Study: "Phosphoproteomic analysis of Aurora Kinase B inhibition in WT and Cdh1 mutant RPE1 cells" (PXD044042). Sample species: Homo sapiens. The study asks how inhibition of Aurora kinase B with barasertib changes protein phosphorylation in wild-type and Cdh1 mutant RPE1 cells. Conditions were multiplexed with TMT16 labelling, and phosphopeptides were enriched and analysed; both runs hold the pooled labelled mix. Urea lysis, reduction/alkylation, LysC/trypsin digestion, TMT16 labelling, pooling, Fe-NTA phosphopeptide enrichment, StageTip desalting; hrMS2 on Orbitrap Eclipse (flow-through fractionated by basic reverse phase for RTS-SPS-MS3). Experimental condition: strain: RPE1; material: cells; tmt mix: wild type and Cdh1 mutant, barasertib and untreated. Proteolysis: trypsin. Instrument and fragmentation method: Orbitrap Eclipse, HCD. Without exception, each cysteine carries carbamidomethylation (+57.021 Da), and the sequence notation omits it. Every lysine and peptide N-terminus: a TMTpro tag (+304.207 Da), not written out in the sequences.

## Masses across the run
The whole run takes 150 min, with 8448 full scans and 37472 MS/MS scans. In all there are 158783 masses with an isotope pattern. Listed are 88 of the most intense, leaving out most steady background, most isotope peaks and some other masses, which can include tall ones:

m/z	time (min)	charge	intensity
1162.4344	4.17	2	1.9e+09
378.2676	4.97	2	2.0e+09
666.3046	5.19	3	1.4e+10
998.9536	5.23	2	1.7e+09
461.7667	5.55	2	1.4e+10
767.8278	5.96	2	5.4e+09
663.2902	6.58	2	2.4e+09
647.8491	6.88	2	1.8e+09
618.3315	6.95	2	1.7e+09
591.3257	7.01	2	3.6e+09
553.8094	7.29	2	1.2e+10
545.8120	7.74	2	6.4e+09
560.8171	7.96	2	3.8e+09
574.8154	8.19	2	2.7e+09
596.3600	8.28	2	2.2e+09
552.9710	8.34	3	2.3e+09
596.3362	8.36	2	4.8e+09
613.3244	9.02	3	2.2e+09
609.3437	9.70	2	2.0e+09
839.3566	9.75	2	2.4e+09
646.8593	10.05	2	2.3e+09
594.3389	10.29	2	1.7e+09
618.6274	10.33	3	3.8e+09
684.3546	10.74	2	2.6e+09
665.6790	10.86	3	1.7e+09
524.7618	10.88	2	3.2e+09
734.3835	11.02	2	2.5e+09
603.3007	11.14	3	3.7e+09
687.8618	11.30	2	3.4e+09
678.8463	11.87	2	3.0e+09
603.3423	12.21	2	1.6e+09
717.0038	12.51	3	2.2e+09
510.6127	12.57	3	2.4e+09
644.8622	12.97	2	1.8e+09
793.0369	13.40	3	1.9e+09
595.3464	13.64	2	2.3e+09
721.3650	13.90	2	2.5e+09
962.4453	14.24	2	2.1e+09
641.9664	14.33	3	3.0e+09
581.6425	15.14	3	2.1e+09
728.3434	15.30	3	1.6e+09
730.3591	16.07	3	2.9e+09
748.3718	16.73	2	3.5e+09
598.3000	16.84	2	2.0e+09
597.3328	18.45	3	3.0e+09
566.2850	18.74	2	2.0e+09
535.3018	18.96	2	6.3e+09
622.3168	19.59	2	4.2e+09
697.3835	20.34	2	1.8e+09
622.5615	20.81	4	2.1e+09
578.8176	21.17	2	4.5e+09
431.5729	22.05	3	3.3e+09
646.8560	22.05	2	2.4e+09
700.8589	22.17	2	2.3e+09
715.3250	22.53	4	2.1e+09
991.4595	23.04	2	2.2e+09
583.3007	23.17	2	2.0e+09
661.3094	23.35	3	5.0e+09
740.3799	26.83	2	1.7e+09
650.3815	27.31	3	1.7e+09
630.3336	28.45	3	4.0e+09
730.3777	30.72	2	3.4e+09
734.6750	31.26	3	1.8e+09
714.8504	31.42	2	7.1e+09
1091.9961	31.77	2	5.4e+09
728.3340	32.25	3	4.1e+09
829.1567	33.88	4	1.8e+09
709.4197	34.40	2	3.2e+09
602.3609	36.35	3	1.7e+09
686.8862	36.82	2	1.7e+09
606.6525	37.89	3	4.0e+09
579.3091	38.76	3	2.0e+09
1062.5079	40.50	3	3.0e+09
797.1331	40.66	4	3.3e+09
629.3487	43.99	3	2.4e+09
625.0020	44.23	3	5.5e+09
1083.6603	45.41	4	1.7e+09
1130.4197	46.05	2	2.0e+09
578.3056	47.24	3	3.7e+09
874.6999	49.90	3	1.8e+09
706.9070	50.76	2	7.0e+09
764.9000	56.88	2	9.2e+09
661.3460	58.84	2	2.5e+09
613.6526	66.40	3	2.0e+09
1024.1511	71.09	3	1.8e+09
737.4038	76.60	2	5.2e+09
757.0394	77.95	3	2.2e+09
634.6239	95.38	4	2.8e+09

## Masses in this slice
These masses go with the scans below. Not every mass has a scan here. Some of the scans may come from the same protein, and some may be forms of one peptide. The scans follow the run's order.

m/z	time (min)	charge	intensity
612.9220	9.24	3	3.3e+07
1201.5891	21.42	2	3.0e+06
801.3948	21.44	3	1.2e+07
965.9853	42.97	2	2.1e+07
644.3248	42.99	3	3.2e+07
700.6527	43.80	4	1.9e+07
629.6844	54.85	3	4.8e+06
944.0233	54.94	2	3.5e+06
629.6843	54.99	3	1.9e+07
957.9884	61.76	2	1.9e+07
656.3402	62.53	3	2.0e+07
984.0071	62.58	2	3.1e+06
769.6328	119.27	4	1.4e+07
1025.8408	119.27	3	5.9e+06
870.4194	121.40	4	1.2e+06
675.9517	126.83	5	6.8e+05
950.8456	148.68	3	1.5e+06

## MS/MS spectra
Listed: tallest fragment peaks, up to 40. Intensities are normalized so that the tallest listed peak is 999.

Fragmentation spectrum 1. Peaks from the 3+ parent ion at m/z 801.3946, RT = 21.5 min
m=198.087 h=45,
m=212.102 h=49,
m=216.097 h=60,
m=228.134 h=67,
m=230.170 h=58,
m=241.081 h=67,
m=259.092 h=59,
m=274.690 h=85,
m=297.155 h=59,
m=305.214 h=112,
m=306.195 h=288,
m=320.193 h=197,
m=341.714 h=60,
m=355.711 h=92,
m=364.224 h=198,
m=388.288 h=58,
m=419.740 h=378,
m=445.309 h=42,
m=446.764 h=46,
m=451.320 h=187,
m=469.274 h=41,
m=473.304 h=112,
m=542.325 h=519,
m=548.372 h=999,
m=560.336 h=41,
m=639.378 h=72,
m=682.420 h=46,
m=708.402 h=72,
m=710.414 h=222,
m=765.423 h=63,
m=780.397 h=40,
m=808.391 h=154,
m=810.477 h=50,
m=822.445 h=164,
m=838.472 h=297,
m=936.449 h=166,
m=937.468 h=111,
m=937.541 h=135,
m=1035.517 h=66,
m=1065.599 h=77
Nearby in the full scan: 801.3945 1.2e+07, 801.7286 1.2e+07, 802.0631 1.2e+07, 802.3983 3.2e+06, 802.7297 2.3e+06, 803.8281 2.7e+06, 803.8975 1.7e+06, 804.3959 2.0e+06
Hits: {"PAS(ph)PAQVQSSQDGGCPK": "confident"}
From: RNA exonuclease 1 homolog (REXO1, Q8N1G1)
Ion assignments: 548.37 = y(2); 542.33 = b(3)-H3PO4; 838.47 = b(6)-H3PO4; 710.41 = b(5)-H3PO4; 451.32 = y(1); 936.45 = b(6); 822.45 = y(5); 808.39 = b(5); 937.54 = b(7)-H3PO4; 473.30 = b(2); 305.21 = cleaved tag; 937.47 = y(6); 274.69 = y(2)^2; 1065.60 = b(8)-H3PO4; 708.40 = y(3); 639.38 = b(4)-H3PO4; 228.13 = int QV; 1035.52 = b(7); 765.42 = y(4); 216.10 = int QS; 297.16 = int PAQ; 198.09 = int QS-H2O; 445.31 = a(2); 780.40 = a(5)

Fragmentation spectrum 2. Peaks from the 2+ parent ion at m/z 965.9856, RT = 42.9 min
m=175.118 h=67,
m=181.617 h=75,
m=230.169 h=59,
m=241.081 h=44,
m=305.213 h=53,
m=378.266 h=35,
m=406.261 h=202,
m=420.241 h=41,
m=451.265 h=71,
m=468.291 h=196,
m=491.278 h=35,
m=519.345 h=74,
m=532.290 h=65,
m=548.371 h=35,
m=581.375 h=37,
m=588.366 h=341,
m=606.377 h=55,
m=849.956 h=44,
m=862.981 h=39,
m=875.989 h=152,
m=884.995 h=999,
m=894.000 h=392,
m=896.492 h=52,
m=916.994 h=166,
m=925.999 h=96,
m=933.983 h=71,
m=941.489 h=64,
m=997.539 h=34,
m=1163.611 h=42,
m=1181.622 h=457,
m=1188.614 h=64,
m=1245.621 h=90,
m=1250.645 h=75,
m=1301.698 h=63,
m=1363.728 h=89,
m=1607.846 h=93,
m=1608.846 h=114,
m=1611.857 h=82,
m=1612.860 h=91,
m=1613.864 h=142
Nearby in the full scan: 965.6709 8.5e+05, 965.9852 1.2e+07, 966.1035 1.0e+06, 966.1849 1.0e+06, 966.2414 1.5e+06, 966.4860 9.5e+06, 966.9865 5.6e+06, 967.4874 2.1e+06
Hits: {"TIS(ph)PSTSNNIPLM(ox)R": "likely", "TISPS(ph)TSNNIPLM(ox)R": "unlikely"}
Localization is not certain.
From: Serine/threonine-protein kinase D1 (PRKD1, Q15139) (or a close relative), if the peptide is right
Ion assignments, assuming the first: 1181.62 = y(11)-CH4SO; 588.37 = b(3)-H3PO4; 406.26 = b(1); 468.29 = y(4)-CH4SO; 916.99 = parent-H3PO4^2; 1245.62 = y(11); 519.35 = b(2); 933.98 = parent-CH4SO^2; 175.12 = y(1); 532.29 = y(4); 1188.61 = b(9)-H3PO4; 1301.70 = b(10)-H3PO4; 305.21 = cleaved tag; 896.49 = y(8)-CH4SO; 581.38 = y(5)-CH4SO; 378.27 = a(1); 997.54 = y(9)-CH4SO

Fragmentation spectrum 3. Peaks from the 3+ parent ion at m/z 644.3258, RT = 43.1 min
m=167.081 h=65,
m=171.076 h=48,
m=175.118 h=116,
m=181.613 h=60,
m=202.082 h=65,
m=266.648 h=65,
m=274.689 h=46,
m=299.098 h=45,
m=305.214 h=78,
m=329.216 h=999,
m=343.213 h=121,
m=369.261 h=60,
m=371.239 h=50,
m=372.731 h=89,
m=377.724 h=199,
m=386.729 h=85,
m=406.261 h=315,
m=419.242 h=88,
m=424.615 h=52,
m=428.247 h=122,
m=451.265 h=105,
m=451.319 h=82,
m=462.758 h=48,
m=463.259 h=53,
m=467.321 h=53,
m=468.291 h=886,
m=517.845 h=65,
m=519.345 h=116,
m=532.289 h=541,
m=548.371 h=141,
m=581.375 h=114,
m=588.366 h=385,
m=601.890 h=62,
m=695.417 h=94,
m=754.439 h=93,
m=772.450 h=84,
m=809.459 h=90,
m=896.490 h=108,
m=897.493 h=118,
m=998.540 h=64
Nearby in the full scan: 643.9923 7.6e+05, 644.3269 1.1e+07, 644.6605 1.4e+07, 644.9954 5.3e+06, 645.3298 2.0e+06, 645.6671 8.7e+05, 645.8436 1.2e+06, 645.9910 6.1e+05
Hits: {"TIS(ph)PSTSNNIPLM(ox)R": "probable"}
From: Serine/threonine-protein kinase D1 (PRKD1, Q15139) (or a close relative)
Ion assignments: 468.29 = y(4)-CH4SO; 532.29 = y(4); 588.37 = b(3)-H3PO4; 406.26 = b(1); 897.49 = y(8)-CH4SO M+1; 175.12 = y(1); 519.35 = b(2); 581.38 = y(5)-CH4SO; 896.49 = y(8)-CH4SO; 695.42 = y(6)-CH4SO; 809.46 = y(7)-CH4SO; 772.45 = b(5)-H3PO4; 305.21 = cleaved tag; 266.65 = y(4)^2; 371.24 = y(3)-CH4SO

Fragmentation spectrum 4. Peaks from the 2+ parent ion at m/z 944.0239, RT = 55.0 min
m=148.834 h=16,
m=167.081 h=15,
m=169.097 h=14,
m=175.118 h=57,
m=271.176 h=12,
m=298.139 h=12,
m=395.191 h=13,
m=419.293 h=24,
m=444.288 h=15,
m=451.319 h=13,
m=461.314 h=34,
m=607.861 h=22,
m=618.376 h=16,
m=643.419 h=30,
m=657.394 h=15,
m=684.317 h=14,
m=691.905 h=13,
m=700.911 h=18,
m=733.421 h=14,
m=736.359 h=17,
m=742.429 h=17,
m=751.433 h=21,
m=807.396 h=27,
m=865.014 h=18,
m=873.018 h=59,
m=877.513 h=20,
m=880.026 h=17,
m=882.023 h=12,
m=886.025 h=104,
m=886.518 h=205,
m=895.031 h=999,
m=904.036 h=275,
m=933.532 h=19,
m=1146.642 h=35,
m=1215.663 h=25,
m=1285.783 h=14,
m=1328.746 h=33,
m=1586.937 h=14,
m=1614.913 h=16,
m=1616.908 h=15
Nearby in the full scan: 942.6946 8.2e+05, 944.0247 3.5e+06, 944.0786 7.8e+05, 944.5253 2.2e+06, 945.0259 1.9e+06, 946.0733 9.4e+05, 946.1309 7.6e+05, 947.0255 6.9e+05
Hits: {"RLS(ph)NVSLTGVSTIR": "confident"}
From: Serine/threonine-protein kinase D1 (PRKD1, Q15139)
Ion assignments: 895.03 = parent-H3PO4^2; 175.12 = y(1); 1146.64 = y(11); 461.31 = b(1); 1328.75 = y(13)-H3PO4; 643.42 = b(3)-H3PO4; 1215.66 = y(12)-H3PO4; 607.86 = b(9)-H3PO4^2; 751.43 = b(12)-H3PO4^2; 933.53 = y(9); 700.91 = b(11)-H3PO4^2; 657.39 = b(10)-H3PO4^2; 733.42 = y(7); 271.18 = y(2)-NH3

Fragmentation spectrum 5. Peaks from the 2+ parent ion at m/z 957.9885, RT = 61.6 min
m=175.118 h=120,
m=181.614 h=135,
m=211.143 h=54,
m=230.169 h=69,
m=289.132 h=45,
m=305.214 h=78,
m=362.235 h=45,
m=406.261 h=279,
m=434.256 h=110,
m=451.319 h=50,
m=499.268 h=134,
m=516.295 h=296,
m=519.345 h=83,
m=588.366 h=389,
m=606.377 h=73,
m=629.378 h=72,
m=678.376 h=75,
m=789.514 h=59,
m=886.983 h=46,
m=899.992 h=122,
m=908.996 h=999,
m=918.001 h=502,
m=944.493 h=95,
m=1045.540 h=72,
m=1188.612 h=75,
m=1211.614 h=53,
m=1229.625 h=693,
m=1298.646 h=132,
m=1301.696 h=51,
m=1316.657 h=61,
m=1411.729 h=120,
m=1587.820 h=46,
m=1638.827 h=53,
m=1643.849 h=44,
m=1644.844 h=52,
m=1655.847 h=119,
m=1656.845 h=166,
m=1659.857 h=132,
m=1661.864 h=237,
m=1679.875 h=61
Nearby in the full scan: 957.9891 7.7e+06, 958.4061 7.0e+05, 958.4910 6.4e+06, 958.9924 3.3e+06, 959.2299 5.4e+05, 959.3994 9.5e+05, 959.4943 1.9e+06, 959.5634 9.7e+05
Compared with scan 3, this peptide measures about 15.99 Da lighter. The peaks in common include that scan's b(1), b(2) and y(1). Shifted by that mass: that scan's y(4) to 516.30.
Hits: {"TIS(ph)PSTSNNIPLMR": "probable", "TISPS(ph)TSNNIPLMR": "unlikely"}
Localization is not certain.
From: Serine/threonine-protein kinase D1 (PRKD1, Q15139) (or a close relative)
Ion assignments, assuming the first: 909.00 = parent-H3PO4^2; 1229.63 = y(11); 588.37 = b(3)-H3PO4; 516.30 = y(4); 406.26 = b(1); 499.27 = y(4)-NH3; 1298.65 = y(12)-H3PO4; 1411.73 = y(13)-H3PO4; 175.12 = y(1); 944.49 = y(8); 519.35 = b(2); 305.21 = cleaved tag; 1188.61 = b(9)-H3PO4; 1045.54 = y(9); 629.38 = y(5); 211.14 = int IP; 1211.61 = y(11)-H2O; 1301.70 = b(10)-H3PO4; 289.13 = y(2)-NH3

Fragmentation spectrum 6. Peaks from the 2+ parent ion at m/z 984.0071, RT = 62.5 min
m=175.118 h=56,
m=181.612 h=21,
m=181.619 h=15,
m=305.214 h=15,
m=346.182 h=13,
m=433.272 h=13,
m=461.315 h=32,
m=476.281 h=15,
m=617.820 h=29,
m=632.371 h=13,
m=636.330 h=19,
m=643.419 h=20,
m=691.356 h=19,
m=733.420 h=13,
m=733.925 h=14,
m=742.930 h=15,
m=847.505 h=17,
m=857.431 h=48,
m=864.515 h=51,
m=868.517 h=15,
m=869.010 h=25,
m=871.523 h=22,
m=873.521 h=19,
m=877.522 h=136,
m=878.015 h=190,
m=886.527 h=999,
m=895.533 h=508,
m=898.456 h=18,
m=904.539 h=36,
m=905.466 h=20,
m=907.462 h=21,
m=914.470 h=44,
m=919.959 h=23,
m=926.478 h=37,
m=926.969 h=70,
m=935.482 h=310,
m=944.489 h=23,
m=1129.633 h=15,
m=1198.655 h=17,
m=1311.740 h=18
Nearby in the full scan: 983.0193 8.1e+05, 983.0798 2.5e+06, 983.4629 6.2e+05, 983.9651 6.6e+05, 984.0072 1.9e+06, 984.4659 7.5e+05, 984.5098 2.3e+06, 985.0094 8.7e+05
Against scan 4, the neutral mass is about 79.97 Da heavier. The peaks in common include that scan's b(1), y(1) and y(7).
Hits: {"RLS(ph)NVS(ph)LTGVSTIR": "likely", "RLS(ph)NVSLT(ph)GVSTIR": "unlikely"}
Localization is not certain.
From: Serine/threonine-protein kinase D1 (PRKD1, Q15139)
Ion assignments, assuming the first: 175.12 = y(1); 461.32 = b(1); 643.42 = b(3)-H3PO4; 305.21 = cleaved tag; 476.28 = y(4); 632.37 = y(6); 733.42 = y(7)

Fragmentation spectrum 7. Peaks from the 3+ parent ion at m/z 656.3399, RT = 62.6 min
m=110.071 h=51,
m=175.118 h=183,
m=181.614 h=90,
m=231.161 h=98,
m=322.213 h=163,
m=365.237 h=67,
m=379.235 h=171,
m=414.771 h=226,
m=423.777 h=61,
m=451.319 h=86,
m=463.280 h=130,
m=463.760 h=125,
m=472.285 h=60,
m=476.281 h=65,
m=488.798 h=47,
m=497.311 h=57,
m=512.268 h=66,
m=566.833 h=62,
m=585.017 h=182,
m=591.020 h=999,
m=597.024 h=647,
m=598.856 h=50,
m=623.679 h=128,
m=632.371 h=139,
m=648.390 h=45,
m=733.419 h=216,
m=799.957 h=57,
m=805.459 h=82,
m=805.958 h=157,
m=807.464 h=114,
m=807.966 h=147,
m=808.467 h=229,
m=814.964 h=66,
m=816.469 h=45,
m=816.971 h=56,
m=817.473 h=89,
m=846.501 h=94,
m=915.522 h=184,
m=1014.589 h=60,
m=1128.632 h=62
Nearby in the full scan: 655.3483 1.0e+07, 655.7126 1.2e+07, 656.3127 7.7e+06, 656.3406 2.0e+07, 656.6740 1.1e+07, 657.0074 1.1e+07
Hits: {"RLS(ph)NVS(ph)LTGVSTIR": "confident"}
From: Serine/threonine-protein kinase D1 (PRKD1, Q15139)
Ion assignments: 733.42 = y(7); 915.52 = y(9)-H3PO4; 175.12 = y(1); 379.24 = b(4)-H3PO4^2; 322.21 = b(3)-H3PO4^2; 632.37 = y(6); 623.68 = parent-H3PO4^3; 231.16 = b(1)^2; 846.50 = y(8); 512.27 = b(6)-H3PO4^2; 476.28 = y(4); 1128.63 = y(11)-H3PO4; 1014.59 = y(10)-H3PO4

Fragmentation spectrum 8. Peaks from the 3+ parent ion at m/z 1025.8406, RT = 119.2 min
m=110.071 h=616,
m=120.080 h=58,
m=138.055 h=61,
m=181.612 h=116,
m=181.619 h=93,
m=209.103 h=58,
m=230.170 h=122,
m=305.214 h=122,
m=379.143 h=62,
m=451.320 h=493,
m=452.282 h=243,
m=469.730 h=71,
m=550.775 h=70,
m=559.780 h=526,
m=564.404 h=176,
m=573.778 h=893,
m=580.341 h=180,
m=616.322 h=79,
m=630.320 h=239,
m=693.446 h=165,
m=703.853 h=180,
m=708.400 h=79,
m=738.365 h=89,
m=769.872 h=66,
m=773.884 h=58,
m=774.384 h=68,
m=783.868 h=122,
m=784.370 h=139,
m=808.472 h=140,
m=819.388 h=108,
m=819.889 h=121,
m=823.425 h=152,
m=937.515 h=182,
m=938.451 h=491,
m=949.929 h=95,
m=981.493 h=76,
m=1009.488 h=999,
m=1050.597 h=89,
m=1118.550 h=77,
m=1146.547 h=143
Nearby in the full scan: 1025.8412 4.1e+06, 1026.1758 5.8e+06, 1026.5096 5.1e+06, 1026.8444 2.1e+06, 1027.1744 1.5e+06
Hits: {"FQQDDAHIFCAMEQIEDEIK": "confident"}
From: Threonine--tRNA ligase 1, cytoplasmic (TARS1, P26639)
Ion assignments: 1009.49 = b(6); 573.78 = b(7)^2; 110.07 = imm(H); 451.32 = y(1); 938.45 = b(5); 452.28 = b(1); 630.32 = b(8)^2; 937.52 = y(5); 580.34 = b(2); 703.85 = b(9)^2; 564.40 = y(2); 693.45 = y(3); 823.43 = b(4); 1146.55 = b(7); 808.47 = y(4); 784.37 = b(10)^2 M+1; 305.21 = cleaved tag; 783.87 = b(10)^2; 819.89 = b(11)^2 M+1; 819.39 = b(11)^2; 1050.60 = y(6); 708.40 = b(3); 1118.55 = a(7); 981.49 = a(6); 379.14 = int FCA; 120.08 = imm(F); 209.10 = int AH

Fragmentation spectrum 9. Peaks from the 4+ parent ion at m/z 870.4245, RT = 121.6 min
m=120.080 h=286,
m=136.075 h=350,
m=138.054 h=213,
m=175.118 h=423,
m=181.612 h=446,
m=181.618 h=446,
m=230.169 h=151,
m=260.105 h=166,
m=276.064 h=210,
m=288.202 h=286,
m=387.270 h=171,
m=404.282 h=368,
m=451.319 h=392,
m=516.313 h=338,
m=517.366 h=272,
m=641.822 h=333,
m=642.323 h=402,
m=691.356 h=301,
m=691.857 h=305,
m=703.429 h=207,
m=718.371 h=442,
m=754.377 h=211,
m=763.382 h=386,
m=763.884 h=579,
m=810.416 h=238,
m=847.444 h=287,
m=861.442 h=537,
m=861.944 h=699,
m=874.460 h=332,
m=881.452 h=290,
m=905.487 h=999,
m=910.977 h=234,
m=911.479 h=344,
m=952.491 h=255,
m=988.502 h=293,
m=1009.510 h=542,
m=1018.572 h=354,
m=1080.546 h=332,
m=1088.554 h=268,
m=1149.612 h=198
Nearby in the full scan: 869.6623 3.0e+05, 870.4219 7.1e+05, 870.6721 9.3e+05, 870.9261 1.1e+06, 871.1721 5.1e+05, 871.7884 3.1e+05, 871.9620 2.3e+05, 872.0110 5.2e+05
Hits: {"ESTFGYVHGVSGPVVTACDMAGAAMYELVR": "probable"}
From: V-type proton ATPase catalytic subunit A (ATP6V1A, P38606)
Ion assignments: 861.94 = b(14)^2 M+1; 763.88 = b(12)^2 M+1; 1009.51 = y(9); 861.44 = b(14)^2; 175.12 = y(1); 642.32 = b(9)^2 M+1; 763.38 = b(12)^2; 136.08 = imm(Y); 911.48 = b(15)^2 M+1; 516.31 = y(4); 641.82 = b(9)^2; 1080.55 = y(10); 691.86 = b(10)^2 M+1; 691.36 = b(10)^2; 881.45 = y(7); 120.08 = imm(F); 1088.55 = b(7); 952.49 = y(8); 810.42 = y(6); 910.98 = b(15)^2; 754.38 = b(12)-H2O^2; 387.27 = y(3); 260.11 = int MAG

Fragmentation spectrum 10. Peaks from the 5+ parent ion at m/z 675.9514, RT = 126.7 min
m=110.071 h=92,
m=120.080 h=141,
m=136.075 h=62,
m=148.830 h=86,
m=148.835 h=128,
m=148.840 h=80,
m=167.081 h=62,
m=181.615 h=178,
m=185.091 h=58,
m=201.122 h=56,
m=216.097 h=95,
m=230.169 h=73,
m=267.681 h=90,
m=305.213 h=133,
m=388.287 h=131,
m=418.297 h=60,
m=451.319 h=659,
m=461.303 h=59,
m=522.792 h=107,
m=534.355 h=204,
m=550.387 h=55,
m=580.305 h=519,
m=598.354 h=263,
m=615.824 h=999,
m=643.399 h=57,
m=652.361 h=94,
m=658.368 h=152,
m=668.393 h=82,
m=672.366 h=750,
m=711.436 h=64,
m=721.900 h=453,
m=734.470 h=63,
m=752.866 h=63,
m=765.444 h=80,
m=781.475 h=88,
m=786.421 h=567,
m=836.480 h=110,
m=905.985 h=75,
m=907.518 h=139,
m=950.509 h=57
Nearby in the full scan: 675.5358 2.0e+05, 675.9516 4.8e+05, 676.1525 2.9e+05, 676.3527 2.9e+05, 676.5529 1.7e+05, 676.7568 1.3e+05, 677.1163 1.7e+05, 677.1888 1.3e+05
Hits: {"FEALAAHDALVELSGAMNTTACSLM(ox)K": "confident"}
From: Fumarate hydratase, mitochondrial (FH, P07954)
Ion assignments: 615.82 = b(9)^2; 672.37 = b(10)^2; 451.32 = y(1); 786.42 = b(12)^2; 580.31 = b(8)^2; 721.90 = b(11)^2; 598.35 = y(2); 534.36 = y(2)-CH4SO; 120.08 = imm(F); 907.52 = b(6); 305.21 = cleaved tag; 836.48 = b(5); 522.79 = b(7)^2; 216.10 = int NT; 652.36 = b(3); 110.07 = imm(H); 765.44 = b(4); 905.99 = b(15)-H2O^2; 711.44 = y(3); 734.47 = y(4)-CH4SO; 950.51 = b(16)^2; 201.12 = int LS

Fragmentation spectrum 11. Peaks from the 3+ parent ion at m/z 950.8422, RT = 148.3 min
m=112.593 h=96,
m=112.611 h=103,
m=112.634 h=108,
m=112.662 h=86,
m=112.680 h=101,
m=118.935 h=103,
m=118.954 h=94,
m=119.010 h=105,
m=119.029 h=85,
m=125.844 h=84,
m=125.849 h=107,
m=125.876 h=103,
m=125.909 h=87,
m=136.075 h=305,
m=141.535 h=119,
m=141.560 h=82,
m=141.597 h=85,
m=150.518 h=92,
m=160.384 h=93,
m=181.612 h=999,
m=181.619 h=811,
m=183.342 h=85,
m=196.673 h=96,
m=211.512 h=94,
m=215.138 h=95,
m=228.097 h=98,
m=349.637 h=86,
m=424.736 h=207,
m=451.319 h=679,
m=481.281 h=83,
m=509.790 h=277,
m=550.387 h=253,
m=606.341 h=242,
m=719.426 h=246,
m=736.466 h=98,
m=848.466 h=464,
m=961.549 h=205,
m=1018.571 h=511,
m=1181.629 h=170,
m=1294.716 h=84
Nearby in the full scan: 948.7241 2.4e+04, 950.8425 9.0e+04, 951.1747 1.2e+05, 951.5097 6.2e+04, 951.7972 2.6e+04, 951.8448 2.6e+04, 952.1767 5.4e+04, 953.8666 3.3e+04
Hits: {"ETAIELGYLTAEQFDEWVK": "confident"}
From: Fumarate hydratase, mitochondrial (FH, P07954)
Ion assignments: 451.32 = y(1); 1018.57 = b(7); 848.47 = b(5); 136.08 = imm(Y); 550.39 = y(2); 719.43 = b(4); 606.34 = b(3); 961.55 = b(6); 1181.63 = b(8); 736.47 = y(3); 215.14 = int LT; 1294.72 = b(9)

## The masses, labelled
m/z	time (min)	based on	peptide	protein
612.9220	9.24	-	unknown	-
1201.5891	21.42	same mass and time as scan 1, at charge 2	PAS(ph)PAQVQSSQDGGCPK	REXO1
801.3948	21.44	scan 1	PAS(ph)PAQVQSSQDGGCPK	REXO1
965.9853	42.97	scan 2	TIS(ph)PSTSNNIPLM(ox)R (uncertain)	PRKD1 (or a close relative), if the peptide is right
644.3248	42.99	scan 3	TIS(ph)PSTSNNIPLM(ox)R	PRKD1 (or a close relative)
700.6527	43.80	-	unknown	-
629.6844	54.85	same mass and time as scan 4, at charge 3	RLS(ph)NVSLTGVSTIR	PRKD1
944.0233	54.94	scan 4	RLS(ph)NVSLTGVSTIR	PRKD1
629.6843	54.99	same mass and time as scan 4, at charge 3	RLS(ph)NVSLTGVSTIR	PRKD1
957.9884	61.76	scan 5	TIS(ph)PSTSNNIPLMR (site uncertain)	PRKD1 (or a close relative)
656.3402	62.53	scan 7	RLS(ph)NVS(ph)LTGVSTIR	PRKD1
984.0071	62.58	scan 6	RLS(ph)NVS(ph)LTGVSTIR (site uncertain)	PRKD1
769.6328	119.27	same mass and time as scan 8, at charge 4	FQQDDAHIFCAMEQIEDEIK	TARS1
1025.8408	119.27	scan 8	FQQDDAHIFCAMEQIEDEIK	TARS1
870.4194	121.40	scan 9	ESTFGYVHGVSGPVVTACDMAGAAMYELVR	ATP6V1A
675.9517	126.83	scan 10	FEALAAHDALVELSGAMNTTACSLM(ox)K	FH
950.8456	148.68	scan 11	ETAIELGYLTAEQFDEWVK	FH

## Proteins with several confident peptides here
- Scans 3, 4, 5, 6 and 7: 2 peptides of Serine/threonine-protein kinase D1 (PRKD1, Q15139). These scans cover residues 203-216 and 395-408 of its 912 residues. 1 of the peptides could also come from a close relative. Scan 2 may belong here too.
- Scans 10 and 11: 2 peptides of Fumarate hydratase, mitochondrial (FH, P07954). These scans cover residues 312-337 and 484-502 of its 510 residues.